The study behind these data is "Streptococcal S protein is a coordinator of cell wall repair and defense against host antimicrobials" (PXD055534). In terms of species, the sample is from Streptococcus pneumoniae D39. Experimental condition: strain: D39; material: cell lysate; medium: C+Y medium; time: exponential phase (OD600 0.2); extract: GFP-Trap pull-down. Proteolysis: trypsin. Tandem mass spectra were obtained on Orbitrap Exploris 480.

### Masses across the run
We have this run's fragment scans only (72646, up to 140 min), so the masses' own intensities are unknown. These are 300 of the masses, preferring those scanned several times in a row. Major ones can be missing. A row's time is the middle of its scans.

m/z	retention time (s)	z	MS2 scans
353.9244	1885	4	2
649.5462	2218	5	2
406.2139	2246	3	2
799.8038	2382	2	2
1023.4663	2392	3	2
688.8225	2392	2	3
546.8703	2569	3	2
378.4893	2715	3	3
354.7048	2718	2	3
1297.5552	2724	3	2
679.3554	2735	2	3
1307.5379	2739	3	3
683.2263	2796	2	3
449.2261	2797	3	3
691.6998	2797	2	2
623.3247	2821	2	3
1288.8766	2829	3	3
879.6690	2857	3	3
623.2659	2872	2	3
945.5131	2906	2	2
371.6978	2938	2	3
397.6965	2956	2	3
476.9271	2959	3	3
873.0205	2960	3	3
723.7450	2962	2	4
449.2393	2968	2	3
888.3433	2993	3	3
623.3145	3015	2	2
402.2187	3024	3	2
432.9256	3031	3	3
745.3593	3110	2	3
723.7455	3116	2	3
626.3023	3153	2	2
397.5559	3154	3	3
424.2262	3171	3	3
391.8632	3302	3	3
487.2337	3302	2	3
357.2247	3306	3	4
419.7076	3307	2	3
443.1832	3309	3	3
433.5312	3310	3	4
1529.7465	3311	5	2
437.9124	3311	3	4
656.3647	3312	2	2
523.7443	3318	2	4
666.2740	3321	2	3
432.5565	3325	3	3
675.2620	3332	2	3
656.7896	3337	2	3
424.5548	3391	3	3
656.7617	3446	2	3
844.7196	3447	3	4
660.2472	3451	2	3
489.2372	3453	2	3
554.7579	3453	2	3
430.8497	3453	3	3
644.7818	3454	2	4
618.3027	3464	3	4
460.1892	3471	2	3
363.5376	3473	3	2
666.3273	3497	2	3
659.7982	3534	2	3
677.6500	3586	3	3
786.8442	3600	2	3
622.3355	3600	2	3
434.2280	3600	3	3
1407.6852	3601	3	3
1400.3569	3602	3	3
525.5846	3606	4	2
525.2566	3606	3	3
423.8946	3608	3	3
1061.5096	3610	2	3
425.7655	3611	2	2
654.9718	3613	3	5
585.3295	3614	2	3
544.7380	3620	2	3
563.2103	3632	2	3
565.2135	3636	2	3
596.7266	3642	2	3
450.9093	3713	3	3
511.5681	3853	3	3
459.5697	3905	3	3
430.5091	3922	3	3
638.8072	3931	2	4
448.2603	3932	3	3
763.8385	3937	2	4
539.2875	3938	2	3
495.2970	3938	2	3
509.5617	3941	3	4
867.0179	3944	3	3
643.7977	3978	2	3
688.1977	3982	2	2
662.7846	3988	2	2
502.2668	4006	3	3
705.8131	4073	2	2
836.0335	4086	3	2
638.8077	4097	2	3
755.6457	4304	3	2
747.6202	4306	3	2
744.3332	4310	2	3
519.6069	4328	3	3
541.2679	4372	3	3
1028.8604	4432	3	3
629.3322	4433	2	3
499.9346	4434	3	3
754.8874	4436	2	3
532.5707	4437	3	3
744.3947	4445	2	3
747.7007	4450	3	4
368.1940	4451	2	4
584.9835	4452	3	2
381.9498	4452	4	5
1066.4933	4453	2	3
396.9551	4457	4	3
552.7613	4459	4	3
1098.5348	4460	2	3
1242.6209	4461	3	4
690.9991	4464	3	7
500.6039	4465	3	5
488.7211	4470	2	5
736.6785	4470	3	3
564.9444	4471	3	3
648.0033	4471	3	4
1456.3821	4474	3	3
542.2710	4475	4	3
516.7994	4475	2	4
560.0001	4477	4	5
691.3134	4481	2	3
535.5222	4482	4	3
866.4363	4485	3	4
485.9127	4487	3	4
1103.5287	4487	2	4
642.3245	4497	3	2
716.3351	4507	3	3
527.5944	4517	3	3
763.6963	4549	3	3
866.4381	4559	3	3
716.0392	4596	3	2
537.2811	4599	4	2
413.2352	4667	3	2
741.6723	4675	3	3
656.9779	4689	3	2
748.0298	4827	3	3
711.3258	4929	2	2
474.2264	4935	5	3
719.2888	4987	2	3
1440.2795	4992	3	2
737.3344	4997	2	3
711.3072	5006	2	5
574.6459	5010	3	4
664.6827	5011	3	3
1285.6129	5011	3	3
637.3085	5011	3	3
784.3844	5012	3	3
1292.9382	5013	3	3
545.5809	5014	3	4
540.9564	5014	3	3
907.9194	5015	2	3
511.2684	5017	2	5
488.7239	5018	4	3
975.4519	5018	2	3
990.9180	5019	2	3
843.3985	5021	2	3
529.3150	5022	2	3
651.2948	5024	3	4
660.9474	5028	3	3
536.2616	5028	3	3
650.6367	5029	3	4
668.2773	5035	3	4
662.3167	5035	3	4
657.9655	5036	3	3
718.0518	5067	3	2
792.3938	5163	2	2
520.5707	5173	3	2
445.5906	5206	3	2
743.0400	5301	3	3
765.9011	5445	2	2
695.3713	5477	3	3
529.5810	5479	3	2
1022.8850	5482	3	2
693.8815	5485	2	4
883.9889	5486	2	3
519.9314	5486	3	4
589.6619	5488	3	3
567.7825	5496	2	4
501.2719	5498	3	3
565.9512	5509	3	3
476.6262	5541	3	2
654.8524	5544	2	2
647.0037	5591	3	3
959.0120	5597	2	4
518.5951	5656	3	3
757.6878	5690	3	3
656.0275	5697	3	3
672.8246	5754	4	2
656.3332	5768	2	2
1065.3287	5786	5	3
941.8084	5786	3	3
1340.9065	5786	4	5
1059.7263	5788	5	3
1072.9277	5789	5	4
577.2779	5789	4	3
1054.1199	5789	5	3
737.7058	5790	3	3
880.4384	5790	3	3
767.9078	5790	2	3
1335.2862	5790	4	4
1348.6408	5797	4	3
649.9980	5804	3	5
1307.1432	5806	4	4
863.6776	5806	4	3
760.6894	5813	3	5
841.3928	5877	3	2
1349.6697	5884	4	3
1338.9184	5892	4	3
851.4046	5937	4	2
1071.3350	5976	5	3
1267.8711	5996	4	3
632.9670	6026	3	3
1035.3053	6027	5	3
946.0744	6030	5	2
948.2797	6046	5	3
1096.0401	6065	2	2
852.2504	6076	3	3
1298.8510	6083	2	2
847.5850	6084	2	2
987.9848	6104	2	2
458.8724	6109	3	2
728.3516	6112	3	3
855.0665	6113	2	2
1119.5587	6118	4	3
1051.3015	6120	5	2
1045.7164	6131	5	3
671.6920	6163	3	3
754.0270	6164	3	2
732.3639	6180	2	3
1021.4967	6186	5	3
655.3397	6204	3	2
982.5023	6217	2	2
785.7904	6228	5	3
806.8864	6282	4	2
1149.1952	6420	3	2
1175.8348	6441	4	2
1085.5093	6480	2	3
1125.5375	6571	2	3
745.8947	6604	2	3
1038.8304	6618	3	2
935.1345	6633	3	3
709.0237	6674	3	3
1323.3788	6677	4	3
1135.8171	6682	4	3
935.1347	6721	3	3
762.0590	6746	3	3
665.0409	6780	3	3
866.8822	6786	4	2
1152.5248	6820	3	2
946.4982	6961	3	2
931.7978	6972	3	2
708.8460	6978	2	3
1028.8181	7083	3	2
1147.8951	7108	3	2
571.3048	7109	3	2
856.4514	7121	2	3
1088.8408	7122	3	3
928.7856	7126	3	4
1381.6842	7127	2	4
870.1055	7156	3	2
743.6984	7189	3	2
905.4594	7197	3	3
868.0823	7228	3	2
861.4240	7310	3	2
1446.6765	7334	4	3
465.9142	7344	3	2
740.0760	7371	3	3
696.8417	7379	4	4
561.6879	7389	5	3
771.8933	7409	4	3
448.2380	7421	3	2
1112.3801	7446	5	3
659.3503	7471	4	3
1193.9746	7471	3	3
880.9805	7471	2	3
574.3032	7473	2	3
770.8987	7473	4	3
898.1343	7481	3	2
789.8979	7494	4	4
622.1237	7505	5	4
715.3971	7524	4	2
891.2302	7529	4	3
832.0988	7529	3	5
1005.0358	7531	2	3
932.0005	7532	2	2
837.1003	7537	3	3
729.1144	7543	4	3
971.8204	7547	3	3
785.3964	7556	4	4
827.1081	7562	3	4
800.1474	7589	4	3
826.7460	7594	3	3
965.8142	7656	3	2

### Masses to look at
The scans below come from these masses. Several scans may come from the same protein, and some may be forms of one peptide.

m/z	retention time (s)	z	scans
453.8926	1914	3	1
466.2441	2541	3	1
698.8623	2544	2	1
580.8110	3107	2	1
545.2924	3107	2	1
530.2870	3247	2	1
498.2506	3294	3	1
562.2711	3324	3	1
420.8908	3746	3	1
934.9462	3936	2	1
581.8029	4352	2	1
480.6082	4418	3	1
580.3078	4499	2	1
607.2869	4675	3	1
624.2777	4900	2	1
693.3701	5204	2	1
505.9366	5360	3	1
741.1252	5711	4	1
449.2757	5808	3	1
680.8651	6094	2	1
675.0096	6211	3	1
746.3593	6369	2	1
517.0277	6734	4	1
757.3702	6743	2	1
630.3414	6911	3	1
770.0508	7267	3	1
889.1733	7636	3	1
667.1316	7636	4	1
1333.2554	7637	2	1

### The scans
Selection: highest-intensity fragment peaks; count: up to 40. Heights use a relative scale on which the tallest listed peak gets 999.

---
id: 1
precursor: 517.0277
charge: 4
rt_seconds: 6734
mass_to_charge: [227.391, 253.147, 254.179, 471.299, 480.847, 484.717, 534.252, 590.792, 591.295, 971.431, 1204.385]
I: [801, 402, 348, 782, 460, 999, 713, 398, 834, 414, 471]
Assignments:
ion	m/z
y5	471.299
b8 2+	484.717
b9 2+ +V	534.252
b10 2+ +L	590.792
Peptide matches:
- MRDEALDHVLLFGPPGLGK [weak]
Source protein: Holliday junction branch migration complex subunit RuvB (ruvB, Q04MI9), if the peptide is right

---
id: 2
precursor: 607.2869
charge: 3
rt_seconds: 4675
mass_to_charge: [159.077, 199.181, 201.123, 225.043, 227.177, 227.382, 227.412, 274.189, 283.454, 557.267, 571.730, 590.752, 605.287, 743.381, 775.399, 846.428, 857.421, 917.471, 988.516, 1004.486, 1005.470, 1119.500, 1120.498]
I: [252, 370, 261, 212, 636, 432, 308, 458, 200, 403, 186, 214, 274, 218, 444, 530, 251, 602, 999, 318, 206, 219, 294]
Assignments:
ion	m/z
y5	557.267
y7 +SV	743.381
y8 +N	857.421
y9 +F	1004.486
y10 +D	1119.500
b2 +TG	159.077
y10 M+1	1120.498
Peptide matches:
- TGNSLDIDFNSVHSGEK [strong]
Source protein: Pneumolysin (ply, Q04IN8)
Apparently also in the isolation window: ILAAAGISEDVR/2 at m/z 607.84, with b2 227.177, y2 274.189, y5 605.287, y7 775.399, y9 917.471, y10 988.516

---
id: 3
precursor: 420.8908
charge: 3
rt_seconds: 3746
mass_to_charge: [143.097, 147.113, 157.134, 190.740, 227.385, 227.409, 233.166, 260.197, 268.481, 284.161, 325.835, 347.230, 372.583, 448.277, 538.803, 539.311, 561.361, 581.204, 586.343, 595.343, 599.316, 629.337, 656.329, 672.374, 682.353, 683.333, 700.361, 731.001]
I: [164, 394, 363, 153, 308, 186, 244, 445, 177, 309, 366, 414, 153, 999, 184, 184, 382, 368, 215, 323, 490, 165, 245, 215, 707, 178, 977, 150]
Assignments: -
Peptide matches: no reliable match
A peptide near this m/z would explain some peaks: ALREETLTSLK/3 at m/z 420.91, with y1 147.113, y2 260.197, y3 347.230, y4 448.277, y5 561.361, b5 599.316, b6 700.361

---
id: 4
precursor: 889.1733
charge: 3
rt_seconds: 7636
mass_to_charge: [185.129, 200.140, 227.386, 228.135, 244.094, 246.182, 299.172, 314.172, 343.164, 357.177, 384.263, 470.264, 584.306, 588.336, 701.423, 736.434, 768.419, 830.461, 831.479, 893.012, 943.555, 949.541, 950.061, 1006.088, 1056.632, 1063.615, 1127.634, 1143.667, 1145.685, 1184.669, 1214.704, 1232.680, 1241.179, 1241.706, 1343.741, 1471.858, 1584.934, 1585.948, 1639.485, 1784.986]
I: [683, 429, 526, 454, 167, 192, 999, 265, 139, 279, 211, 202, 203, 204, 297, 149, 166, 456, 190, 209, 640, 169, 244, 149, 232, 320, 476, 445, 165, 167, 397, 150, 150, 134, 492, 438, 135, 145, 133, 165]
Assignments:
ion	m/z
y2 +VK	246.182
y5 +NDL	588.336
y6 +L	701.423
y7 +E	830.461
y8 +L	943.555
y9 +I	1056.632
y10 +S	1143.667
y11 +A	1214.704
y12 +E	1343.741
y13 +K	1471.858
y13 2+	736.434
y14 +I	1584.934
y16 +AE	1784.986
y16 2+	893.012
y17 2+ +I	949.541
y18 2+ +I	1006.088
y20 2+ +EN	1127.634
y22 2+ +NI	1241.179
b2 +AL	185.129
b3 +N	299.172
b7	768.419
y22-NH3 2+	1232.680
int. LN-CO	200.140
int. LN	228.135
int. EN	244.094
int. IAE	314.172
int. LND	343.164
int. NIE	357.177
int. LNIE	470.264
y14 M+1	1585.948
Peptide matches:
- ALNIENIIAEIKEASILELNDLVK [very strong]
Source protein: Large ribosomal subunit protein bL12 (rplL, Q04JZ4)

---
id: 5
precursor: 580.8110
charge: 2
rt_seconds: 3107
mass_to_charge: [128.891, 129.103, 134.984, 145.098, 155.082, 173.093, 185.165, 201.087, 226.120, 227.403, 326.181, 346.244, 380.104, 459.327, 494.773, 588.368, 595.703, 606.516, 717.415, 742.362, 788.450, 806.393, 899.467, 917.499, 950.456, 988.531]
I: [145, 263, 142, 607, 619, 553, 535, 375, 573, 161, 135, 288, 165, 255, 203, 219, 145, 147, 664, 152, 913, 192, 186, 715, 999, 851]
Assignments:
ion	m/z
y3 +KAK	346.244
y4 +I	459.327
y5 +E	588.368
y6 +E	717.415
y7 +A	788.450
y8 +E	917.499
y9 +A	988.531
y9 2+	494.773
b2 +AT	173.093
y1-H2O	129.103
y8-H2O	899.467
b2-H2O	155.082
b3-H2O	226.120
a2	145.098
int. AE	201.087
Peptide matches:
- ATAEAEEIKAK [very strong]
Source protein: Large ribosomal subunit protein bL12 (rplL, Q04JZ4)

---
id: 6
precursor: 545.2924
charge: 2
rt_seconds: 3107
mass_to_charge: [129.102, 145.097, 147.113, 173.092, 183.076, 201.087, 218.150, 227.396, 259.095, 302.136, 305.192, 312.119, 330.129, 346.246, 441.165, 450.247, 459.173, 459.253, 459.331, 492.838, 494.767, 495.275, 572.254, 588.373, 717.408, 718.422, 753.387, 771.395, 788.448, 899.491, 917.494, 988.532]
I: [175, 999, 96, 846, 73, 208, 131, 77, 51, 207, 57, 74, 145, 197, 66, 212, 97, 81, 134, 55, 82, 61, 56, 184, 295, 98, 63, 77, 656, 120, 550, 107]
Compared with scan 5, this peptide measures about 71.04 Da lighter. Shared peaks include scan 5's y3, y4, y5, y6, y7, y8, y9 and y9 2+.
Assignments:
ion	m/z
y1 +K	147.113
y2 +A	218.150
y3 +K	346.246
y4 +I	459.331
y5 +E	588.373
y6 +E	717.408
y7 +A	788.448
y8 +E	917.494
y8 2+	459.253
y9 +A	988.532
y9 2+	494.767
b2 +TA	173.092
b3 +E	302.136
y1-H2O	129.102
y8-H2O	899.491
y8-H2O 2+	450.247
a2	145.097
int. AE-H2O	183.076
int. AE	201.087
int. EE	259.095
int. EAE-H2O	312.119
int. EAE	330.129
int. EAEE	459.173
Peptide matches:
- TAEAEEIKAK [very strong]
Source protein: Large ribosomal subunit protein bL12 (rplL, Q04JZ4)

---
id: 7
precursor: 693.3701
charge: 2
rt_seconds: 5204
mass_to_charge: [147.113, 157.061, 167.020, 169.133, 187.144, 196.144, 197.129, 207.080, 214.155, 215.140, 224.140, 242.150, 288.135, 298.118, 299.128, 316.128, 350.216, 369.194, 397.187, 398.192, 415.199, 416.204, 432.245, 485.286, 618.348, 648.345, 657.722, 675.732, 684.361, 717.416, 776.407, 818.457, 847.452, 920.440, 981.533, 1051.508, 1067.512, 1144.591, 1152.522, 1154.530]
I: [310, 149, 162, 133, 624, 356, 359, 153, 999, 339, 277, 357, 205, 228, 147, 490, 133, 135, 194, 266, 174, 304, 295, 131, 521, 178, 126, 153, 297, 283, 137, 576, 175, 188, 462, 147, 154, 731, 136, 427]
Assignments:
ion	m/z
y1 +K	147.113
y4 +DAV	432.245
y6 +SV	618.348
y7 +V	717.416
y8 +T	818.457
y9 +Y	981.533
y10 +Y	1144.591
b2 +QI	242.150
b2-H2O	224.140
b9-H2O	1051.508
a2	214.155
p-H2O 2+	684.361
Peptide matches:
- QIYYTVSVDAVK [very strong]
Source protein: Pneumolysin (ply, Q04IN8)

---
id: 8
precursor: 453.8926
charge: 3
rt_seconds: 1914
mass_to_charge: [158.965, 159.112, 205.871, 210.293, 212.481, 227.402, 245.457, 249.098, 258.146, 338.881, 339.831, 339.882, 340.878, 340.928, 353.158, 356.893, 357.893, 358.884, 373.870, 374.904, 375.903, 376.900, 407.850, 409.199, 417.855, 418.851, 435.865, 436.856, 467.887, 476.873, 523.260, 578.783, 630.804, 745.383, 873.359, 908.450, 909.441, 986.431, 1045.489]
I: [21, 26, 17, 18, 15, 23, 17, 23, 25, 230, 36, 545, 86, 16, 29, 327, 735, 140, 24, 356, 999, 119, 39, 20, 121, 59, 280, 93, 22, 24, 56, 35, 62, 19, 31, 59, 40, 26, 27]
Assignments:
ion	m/z
y6	745.383
y7 +Y	908.450
y8 2+ +H	523.260
y10 2+ +SQ	630.804
y2-NH3	258.146
y9-NH3 2+	578.783
a2	159.112
Peptide matches:
- VSQHYNENIQK [strong]
Source protein: Cof family protein (SPD_1103, A0A0H2ZR64)

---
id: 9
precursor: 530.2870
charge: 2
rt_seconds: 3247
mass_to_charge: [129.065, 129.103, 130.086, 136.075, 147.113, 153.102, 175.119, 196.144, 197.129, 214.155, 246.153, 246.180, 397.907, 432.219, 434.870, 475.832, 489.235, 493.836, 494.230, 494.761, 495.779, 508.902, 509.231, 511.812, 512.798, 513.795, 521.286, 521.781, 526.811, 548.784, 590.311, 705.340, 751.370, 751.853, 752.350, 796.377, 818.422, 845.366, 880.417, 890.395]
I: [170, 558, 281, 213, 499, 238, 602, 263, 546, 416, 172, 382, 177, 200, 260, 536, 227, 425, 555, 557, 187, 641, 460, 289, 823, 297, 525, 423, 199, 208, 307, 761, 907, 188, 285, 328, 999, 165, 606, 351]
Assignments:
ion	m/z
y1 +K	147.113
y2 +V	246.180
y5 +NTE	590.311
y6 +D	705.340
y7 +L	818.422
y1-H2O	129.103
y1-NH3	130.086
b7-H2O	796.377
a2	214.155
p-H2O 2+	521.286
Peptide matches:
- QILDNTEVK [strong]
Source protein: Pneumolysin (ply, Q04IN8)

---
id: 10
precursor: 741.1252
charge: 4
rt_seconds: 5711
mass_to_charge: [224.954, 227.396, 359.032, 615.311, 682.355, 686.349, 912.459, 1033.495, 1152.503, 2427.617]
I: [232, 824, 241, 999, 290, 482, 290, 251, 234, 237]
Assignments:
ion	m/z
y6	615.311
y7 +A	686.349
b7	682.355
b9 +VM	912.459
Peptide matches:
- THASTIAVMPVPHDEVSAYGVIAPQGEGK [weak]
Source protein: UTP--glucose-1-phosphate uridylyltransferase (cap4C, P58313), if the peptide is right

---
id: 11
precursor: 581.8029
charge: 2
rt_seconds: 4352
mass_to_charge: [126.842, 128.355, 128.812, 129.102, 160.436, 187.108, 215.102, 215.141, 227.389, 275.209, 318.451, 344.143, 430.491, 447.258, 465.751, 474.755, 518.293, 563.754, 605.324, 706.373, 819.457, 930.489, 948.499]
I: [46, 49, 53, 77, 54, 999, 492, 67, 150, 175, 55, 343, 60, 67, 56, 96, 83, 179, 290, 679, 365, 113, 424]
Assignments:
ion	m/z
y2 +KK	275.209
y4 +GD	447.258
y5 +A	518.293
y6 +S	605.324
y7 +T	706.373
y8 +L	819.457
y9 +E	948.499
y9 2+	474.755
b2 +DV	215.102
b3 +E	344.143
y1-H2O	129.102
y9-H2O	930.489
y9-H2O 2+	465.751
a2	187.108
int. LT	215.141
Peptide matches:
- DVELTSAGDKK [very strong]
Source protein: Large ribosomal subunit protein bL12 (rplL, Q04JZ4)

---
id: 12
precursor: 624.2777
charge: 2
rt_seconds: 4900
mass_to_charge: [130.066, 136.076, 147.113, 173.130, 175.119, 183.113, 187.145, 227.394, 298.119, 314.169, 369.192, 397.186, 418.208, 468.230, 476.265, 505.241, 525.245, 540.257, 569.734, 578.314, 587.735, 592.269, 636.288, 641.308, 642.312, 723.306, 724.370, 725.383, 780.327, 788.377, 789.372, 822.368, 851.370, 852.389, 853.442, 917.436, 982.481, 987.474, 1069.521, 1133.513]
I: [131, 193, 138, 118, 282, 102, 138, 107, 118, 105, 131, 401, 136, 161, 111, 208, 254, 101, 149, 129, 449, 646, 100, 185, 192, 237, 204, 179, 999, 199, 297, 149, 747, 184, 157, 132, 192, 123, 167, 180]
Assignments: -
Peptide matches: no peptide assigned

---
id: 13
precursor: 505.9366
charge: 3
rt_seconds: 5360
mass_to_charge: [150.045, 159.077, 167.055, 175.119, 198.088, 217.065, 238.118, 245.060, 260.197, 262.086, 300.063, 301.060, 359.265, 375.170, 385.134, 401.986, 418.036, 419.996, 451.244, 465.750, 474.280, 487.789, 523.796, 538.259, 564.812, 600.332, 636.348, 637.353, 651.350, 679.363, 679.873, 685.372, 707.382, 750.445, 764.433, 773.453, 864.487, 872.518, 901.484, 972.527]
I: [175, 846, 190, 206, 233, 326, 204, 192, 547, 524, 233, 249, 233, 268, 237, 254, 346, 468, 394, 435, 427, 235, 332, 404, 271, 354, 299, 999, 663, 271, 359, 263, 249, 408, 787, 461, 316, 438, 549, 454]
Assignments:
ion	m/z
y1 +R	175.119
y4 +SFE	538.259
y5 +I	651.350
y6 +L	764.433
y7 +H	901.484
y7 2+	451.244
y8 +A	972.527
y10 2+ +GV	564.812
y11 2+ +A	600.332
y13 2+ +GT	679.363
b2 +SA	159.077
b3-H2O	198.088
Peptide matches:
- SAGTAGVAHLISFER [very strong]
Source protein: Methyltransferase domain-containing protein (SPD_1408, A0A0H2ZRM9)
Apparently also in the isolation window: M[+15.9949]NLYDVIK/2 at m/z 506.26, with y2 260.197, b2 262.086, y3 359.265, b3 375.170, y5 637.353, y6 750.445, y7 864.487

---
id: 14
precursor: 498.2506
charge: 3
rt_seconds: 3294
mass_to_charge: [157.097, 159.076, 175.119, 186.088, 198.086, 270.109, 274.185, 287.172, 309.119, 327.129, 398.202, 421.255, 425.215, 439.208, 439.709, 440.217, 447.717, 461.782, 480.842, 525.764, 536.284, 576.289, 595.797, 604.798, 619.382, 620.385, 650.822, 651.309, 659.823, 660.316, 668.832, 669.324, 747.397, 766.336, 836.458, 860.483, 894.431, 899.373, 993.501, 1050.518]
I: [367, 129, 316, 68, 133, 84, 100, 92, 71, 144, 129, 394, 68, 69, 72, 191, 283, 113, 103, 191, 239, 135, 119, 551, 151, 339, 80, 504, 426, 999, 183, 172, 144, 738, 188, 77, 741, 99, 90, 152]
Assignments:
ion	m/z
y1 +R	175.119
y2 +V	274.185
y3 +F	421.255
y4 +D	536.284
y5 +D	651.309
y6 +D	766.336
y7 +K	894.431
y7 2+	447.717
y8 +V	993.501
y9 +G	1050.518
y9 2+	525.764
y10 2+ +T	576.289
y11 2+ +G	604.798
y12 2+ +Q	668.832
b2 +GV	157.097
b13 2+	659.823
y7-NH3 2+	439.208
y11-H2O 2+	595.797
y12-NH3 2+	660.316
b5-H2O	425.215
int. GT	159.076
int. QG	186.088
y7-NH3 2+ M+1	439.709
Peptide matches:
- GVQGTGVKDDDFVR [very strong]
Source protein: DNA gyrase subunit A (gyrA, P72524)

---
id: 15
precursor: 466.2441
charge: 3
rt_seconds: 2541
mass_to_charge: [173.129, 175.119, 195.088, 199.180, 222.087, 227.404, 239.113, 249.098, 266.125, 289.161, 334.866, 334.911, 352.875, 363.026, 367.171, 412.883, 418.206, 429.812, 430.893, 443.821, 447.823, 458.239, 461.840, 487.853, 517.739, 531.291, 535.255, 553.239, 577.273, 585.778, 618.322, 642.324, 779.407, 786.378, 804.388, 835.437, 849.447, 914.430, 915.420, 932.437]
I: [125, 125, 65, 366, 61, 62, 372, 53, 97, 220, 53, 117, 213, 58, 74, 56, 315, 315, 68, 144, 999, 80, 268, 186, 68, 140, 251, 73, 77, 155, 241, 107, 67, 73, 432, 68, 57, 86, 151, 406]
Assignments:
ion	m/z
y1 +R	175.119
y2 +N	289.161
y3 +E	418.206
y4 +I	531.291
y5 +S	618.322
y7 +GE	804.388
y8 +Q	932.437
y9 2+ +H	535.255
y10 2+ +T	585.778
y11 2+ +L	642.324
b7	779.407
y7-H2O	786.378
y8-H2O	914.430
y8-NH3	915.420
y10-NH3 2+	577.273
a2	199.180
int. TH	239.113
int. HQ	266.125
int. THQ	367.171
Peptide matches:
- LLTHQGESIENR [very strong]
Source protein: Pneumolysin (ply, Q04IN8)

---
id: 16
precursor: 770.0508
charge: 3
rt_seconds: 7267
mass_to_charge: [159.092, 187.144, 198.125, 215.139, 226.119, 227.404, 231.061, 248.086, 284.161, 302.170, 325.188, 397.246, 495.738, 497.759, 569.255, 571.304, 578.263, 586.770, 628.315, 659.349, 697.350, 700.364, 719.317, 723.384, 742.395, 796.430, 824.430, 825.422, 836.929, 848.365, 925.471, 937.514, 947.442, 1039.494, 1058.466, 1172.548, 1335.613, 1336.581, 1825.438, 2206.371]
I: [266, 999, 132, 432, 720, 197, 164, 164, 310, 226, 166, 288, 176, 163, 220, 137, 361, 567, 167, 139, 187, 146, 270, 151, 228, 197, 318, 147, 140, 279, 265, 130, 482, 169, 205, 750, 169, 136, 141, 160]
Assignments:
ion	m/z
y2 +ND	248.086
y6	719.317
y7 +E	848.365
y8 +V	947.442
y10 +PQ	1172.548
y10 2+	586.770
y11 +Y	1335.613
b2 +TI	215.139
b3 +S	302.170
y2-NH3	231.061
y9-NH3	1058.466
y10-NH3 2+	578.263
b3-H2O	284.161
b4-H2O	397.246
a2	187.144
int. PQ-CO	198.125
int. PQ	226.119
int. PQV	325.188
int. PQVED	569.255
int. PQVEDK	697.350
imm. W	159.092
Peptide matches:
- TISIWGTTLYPQVEDKVEND [strong]
Source protein: Pneumolysin (ply, Q04IN8)

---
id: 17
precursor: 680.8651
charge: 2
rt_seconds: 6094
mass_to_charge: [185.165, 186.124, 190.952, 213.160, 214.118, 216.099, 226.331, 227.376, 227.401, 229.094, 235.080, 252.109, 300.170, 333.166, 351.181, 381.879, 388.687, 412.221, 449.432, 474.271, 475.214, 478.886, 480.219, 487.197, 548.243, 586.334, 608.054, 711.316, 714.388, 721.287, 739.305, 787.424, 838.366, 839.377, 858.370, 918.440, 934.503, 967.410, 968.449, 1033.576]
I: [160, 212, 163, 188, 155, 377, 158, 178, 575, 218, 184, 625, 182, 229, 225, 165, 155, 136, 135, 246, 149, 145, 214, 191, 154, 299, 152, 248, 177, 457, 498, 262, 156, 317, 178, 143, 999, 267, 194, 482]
Assignments:
ion	m/z
y4	474.271
y7 +VVD	787.424
y8 +F	934.503
y9 +V	1033.576
b3 +GGN	229.094
Peptide matches:
- GGNVVFVVDEGLR [strong]
Source protein: GTPase Obg (obg, Q04KK7)

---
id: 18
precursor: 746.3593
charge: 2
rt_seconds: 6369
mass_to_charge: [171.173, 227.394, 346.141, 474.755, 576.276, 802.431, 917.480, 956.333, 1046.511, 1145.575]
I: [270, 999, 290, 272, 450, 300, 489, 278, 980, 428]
Assignments:
ion	m/z
y5	576.276
y7 +LI	802.431
y8 +D	917.480
y9 +E	1046.511
y10 +V	1145.575
b3 +VDM	346.141
Peptide matches:
- VDMVEDLIQEGSR at M+1 [strong]
Source protein: Pneumolysin (ply, Q04IN8)

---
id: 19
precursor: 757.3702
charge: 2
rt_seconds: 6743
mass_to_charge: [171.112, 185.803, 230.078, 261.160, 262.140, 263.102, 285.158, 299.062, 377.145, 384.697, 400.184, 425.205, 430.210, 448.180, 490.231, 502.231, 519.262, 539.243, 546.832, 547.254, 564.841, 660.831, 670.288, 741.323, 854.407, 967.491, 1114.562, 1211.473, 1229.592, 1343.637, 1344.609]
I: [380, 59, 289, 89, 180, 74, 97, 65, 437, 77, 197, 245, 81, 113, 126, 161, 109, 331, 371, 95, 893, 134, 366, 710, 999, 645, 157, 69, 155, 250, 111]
Assignments:
ion	m/z
y2 +DK	262.140
y3 +Y	425.205
y4 +N	539.243
y5 +M	670.288
y6 +A	741.323
y7 +L	854.407
y8 +I	967.491
y9 +F	1114.562
y10 +D	1229.592
y11 +N	1343.637
b2 +AV	171.112
b3 +N	285.158
b4 +D	400.184
b5 +F	547.254
int. ND	230.078
int. FI	261.160
int. DF	263.102
int. NDF	377.145
int. LAMN	430.210
int. NDFI	490.231
Peptide matches:
- AVNDFILAMNYDK [very strong]
Source protein: Pneumolysin (ply, Q04IN8)

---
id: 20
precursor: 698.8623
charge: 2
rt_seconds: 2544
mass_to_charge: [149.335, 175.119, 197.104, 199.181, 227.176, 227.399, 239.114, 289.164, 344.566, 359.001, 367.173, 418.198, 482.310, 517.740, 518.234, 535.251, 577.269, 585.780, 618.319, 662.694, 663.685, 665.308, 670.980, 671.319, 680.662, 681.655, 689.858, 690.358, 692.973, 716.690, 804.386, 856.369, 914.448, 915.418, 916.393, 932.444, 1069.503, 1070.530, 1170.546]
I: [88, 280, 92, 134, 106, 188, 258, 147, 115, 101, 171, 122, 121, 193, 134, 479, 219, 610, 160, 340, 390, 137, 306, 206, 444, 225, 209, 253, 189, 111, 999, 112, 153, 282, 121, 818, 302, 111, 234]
Same neutral mass as scan 15, in a different charge state and at about the same time. Recurring here: scan 15's y1, y2, y5, y7, y8, y9 2+ and y10 2+.
Assignments:
ion	m/z
y1 +R	175.119
y2 +N	289.164
y5 +SIE	618.319
y7 +GE	804.386
y8 +Q	932.444
y9 +H	1069.503
y9 2+	535.251
y10 +T	1170.546
y10 2+	585.780
b2 +LL	227.176
y8-NH3	915.418
y10-NH3 2+	577.269
a2	199.181
p-H2O 2+	689.858
p-NH3 2+	690.358
int. TH	239.114
int. THQ	367.173
Peptide matches:
- LLTHQGESIENR [very strong]
Source protein: Pneumolysin (ply, Q04IN8)

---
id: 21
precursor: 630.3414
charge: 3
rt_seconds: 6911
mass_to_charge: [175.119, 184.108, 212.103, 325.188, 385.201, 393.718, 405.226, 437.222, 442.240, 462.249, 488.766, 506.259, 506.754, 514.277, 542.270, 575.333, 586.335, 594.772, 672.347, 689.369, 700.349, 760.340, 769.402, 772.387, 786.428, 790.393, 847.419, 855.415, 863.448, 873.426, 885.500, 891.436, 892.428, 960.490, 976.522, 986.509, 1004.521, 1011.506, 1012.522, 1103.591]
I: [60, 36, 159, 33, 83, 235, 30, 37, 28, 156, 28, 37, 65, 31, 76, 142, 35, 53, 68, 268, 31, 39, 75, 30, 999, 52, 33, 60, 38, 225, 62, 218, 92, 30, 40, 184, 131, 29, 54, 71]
Assignments:
ion	m/z
y1 +R	175.119
y3 +MV	405.226
y4 +G	462.249
y5 +L	575.333
y6 +N	689.369
y7 +P	786.428
y7 2+	393.718
y8 +V	885.500
b5	542.270
b7 +FT	790.393
b8 +T	891.436
b9 +I	1004.521
b10 +V	1103.591
y6-NH3	672.347
y7-NH3	769.402
y7-NH3 2+	385.201
b7-H2O	772.387
b8-H2O	873.426
b8-H2O 2+	437.222
b9-H2O	986.509
a5	514.277
a9	976.522
int. PN-CO	184.108
int. PN	212.103
int. PNL	325.188
Peptide matches:
- IGAYHFTTIVPNLGMVR [very strong]
Source protein: GTPase Obg (obg, Q04KK7)

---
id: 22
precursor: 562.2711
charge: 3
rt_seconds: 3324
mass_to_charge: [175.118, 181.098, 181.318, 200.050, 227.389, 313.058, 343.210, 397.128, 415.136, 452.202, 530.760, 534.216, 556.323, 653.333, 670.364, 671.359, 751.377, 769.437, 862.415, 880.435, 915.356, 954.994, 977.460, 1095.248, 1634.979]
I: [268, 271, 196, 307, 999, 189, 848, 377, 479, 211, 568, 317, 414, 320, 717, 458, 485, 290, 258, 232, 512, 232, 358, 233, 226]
Assignments:
ion	m/z
y1 +R	175.118
y3 +PA	343.210
y5 +NV	556.323
y6 +N	670.364
y7 +V	769.437
b3 +WHQ	452.202
y6-NH3	653.333
Peptide matches:
- WHQDYGQVNNVPAR at M+1 [strong]
Source protein: Pneumolysin (ply, Q04IN8)

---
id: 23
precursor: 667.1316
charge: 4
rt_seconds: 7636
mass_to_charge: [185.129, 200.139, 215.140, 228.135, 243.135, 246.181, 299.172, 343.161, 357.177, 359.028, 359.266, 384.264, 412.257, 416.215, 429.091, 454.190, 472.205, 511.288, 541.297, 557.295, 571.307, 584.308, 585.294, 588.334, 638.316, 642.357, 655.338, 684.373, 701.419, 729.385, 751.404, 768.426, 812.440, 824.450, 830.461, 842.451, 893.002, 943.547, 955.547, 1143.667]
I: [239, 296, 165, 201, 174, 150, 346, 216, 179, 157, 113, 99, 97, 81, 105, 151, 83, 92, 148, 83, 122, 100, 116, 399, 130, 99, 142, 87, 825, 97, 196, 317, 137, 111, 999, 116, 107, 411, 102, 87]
The same neutral mass as scan 4, in a different charge state and at about the same time. The peaks in common include that scan's b7, y2, y5, y6, y7, y8, y10 and y16 2+.
Assignments:
ion	m/z
y2 +VK	246.181
y3 +L	359.266
y5 +ND	588.334
y6 +L	701.419
y7 +E	830.461
y8 +L	943.547
y10 +SI	1143.667
y16 2+	893.002
b2 +AL	185.129
b3 +N	299.172
b4 +I	412.257
b5 +E	541.297
b6 +N	655.338
b7 +I	768.426
y5-NH3	571.307
b6-NH3	638.316
b7-NH3	751.404
a4	384.264
int. LN-CO	200.139
int. IE-CO	215.140
int. LN	228.135
int. IE	243.135
int. LND	343.161
int. NIE	357.177
int. KEAS	416.215
int. ELND	472.205
Peptide matches:
- ALNIENIIAEIKEASILELNDLVK [very strong]
Source protein: Large ribosomal subunit protein bL12 (rplL, Q04JZ4)

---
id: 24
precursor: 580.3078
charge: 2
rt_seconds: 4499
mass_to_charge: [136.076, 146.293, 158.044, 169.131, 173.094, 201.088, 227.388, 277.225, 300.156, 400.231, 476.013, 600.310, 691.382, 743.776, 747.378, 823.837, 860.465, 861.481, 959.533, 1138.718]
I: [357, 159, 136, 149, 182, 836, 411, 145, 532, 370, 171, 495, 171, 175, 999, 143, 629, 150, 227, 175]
Assignments:
ion	m/z
y3 +PQR	400.231
y5 +AE	600.310
y6 +F	747.378
y7 +I	860.465
y8 +V	959.533
b2 +AE	201.088
b3 +V	300.156
a2	173.094
Peptide matches:
- AEVIFAEPQR [very strong]
Source protein: tRNA-specific 2-thiouridylase MnmA (mnmA, Q04MV1)

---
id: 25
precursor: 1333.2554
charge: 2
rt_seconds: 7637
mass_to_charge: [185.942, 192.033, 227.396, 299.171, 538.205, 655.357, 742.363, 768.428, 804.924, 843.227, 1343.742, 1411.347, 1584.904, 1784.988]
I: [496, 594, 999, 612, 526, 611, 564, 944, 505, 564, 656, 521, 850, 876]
Same neutral mass as scan 4, at another charge and at about the same time. Shared peaks include scan 4's b3, b7, y12, y14 and y16.
Assignments:
ion	m/z
y12	1343.742
y14 +IK	1584.904
y16 +AE	1784.988
b3 +ALN	299.171
b7	768.428
Peptide matches:
- ALNIENIIAEIKEASILELNDLVK [weak]
Source protein: Large ribosomal subunit protein bL12 (rplL, Q04JZ4), if the peptide is right

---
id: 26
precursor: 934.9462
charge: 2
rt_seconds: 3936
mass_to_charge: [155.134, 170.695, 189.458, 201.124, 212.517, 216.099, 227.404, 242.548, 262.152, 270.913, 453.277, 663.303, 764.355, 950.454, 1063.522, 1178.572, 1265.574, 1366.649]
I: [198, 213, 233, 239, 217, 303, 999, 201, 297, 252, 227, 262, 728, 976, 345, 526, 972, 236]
Assignments:
ion	m/z
y2 +SR	262.152
y6	663.303
y7 +T	764.355
y9 +SV	950.454
y11 +DI	1178.572
y13 +TS	1366.649
b2 +SL	201.124
int. TN	216.099
Peptide matches:
- SLSTNTSDISVTATNDSR [very strong]
Source protein: Pneumolysin (ply, Q04IN8)

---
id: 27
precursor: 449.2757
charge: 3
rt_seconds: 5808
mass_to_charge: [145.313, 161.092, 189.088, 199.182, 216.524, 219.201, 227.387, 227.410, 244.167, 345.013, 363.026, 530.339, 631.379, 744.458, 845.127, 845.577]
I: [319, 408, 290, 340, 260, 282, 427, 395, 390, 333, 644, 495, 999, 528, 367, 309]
Assignments:
ion	m/z
y2 +PK	244.167
y6	631.379
y7 +I	744.458
b2 +ST	189.088
a2	161.092
Peptide matches:
- STLLSVITSAKPK at M+1 [strong]
Source protein: GTPase Obg (obg, Q04KK7)

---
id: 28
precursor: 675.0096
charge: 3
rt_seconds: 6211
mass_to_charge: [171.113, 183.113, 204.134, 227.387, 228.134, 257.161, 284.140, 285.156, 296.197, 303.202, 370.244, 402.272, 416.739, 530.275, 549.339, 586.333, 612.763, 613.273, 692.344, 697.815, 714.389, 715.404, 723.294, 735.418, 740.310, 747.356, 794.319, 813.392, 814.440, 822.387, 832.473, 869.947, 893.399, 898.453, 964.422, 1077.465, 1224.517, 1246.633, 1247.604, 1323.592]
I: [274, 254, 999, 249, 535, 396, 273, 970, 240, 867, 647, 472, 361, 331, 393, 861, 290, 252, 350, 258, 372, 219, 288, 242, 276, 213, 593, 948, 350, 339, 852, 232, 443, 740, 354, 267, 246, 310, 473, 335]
Assignments:
ion	m/z
y2 +GK	204.134
y3 +V	303.202
y4 +V	402.272
y5 +F	549.339
y6 +W	735.418
y7 +P	832.473
y7 2+	416.739
y13 2+	692.344
y16 2+ +GGQ	813.392
y18 2+ +GI	898.453
b3 +GGL	228.134
b4 +G	285.156
a4	257.161
int. GL	171.113
int. PW	284.140
int. PWFV	530.275
Peptide matches:
- GGLGIGGQHGGDNAPWFVVGK [very strong]
Source protein: tRNA-specific 2-thiouridylase MnmA (mnmA, Q04MV1)

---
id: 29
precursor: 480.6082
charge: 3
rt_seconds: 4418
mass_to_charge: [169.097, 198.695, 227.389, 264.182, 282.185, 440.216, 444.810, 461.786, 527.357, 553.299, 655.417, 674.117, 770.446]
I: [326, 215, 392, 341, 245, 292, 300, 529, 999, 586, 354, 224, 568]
Assignments:
ion	m/z
y5	527.357
y5 2+	264.182
y7 +GA	655.417
y8 +D	770.446
b4-H2O	440.216
b5-H2O	553.299
int. AP	169.097
Peptide matches:
- EAKELVDGAPALVK [weak]
Source protein: Large ribosomal subunit protein bL12 (rplL, Q04JZ4), if the peptide is right

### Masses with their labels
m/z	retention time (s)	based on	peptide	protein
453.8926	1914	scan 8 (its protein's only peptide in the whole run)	VSQHYNENIQK	Cof family protein (A0A0H2ZR64) (rests on one peptide)
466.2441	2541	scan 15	LLTHQGESIENR	ply
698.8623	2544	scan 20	LLTHQGESIENR	ply
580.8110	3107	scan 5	ATAEAEEIKAK	rplL
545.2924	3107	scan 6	TAEAEEIKAK	rplL
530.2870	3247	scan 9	QILDNTEVK	ply
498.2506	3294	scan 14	GVQGTGVKDDDFVR	gyrA
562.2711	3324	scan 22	WHQDYGQVNNVPAR at M+1	ply
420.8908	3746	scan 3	unknown	-
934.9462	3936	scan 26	SLSTNTSDISVTATNDSR	ply
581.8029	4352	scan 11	DVELTSAGDKK	rplL
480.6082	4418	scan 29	EAKELVDGAPALVK (uncertain)	rplL, if the peptide is right
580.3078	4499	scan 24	AEVIFAEPQR	mnmA
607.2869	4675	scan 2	TGNSLDIDFNSVHSGEK	ply
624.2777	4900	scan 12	unknown	-
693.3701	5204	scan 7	QIYYTVSVDAVK	ply
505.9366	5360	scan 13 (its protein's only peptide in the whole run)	SAGTAGVAHLISFER	Methyltransferase domain-containing protein (A0A0H2ZRM9) (rests on one peptide)
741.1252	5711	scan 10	THASTIAVMPVPHDEVSAYGVIAPQGEGK (uncertain)	cap4C, if the peptide is right
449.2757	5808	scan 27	STLLSVITSAKPK at M+1	obg
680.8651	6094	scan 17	GGNVVFVVDEGLR	obg
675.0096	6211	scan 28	GGLGIGGQHGGDNAPWFVVGK	mnmA
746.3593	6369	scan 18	VDMVEDLIQEGSR at M+1	ply
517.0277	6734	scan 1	MRDEALDHVLLFGPPGLGK (uncertain)	ruvB, if the peptide is right
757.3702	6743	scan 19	AVNDFILAMNYDK	ply
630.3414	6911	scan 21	IGAYHFTTIVPNLGMVR	obg
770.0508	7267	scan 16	TISIWGTTLYPQVEDKVEND	ply
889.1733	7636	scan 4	ALNIENIIAEIKEASILELNDLVK	rplL
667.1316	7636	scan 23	ALNIENIIAEIKEASILELNDLVK	rplL
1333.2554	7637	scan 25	ALNIENIIAEIKEASILELNDLVK (uncertain)	rplL, if the peptide is right

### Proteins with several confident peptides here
- Scans 2, 7, 9, 15, 16, 18, 19, 20, 22 and 26: 9 peptides of Pneumolysin (ply, Q04IN8). These scans cover residues 5-17, 20-31, 52-69, 134-147, 172-188, 197-208, 280-288, 307-319 and 452-471 of its 471 residues.
- Scans 4, 5, 6, 11 and 23: 4 peptides of Large ribosomal subunit protein bL12 (rplL, Q04JZ4). These scans cover residues 2-25, 57-67 and 101-111 of its 122 residues. Scans 25 and 29 may belong here too.
- Scans 17, 21 and 27: 3 peptides of GTPase Obg (obg, Q04KK7). These scans cover residues 43-55 and 174-203 of its 436 residues.
- Scans 24 and 28: 2 peptides of tRNA-specific 2-thiouridylase MnmA (mnmA, Q04MV1). These scans cover residues 245-265 and 329-338 of its 373 residues.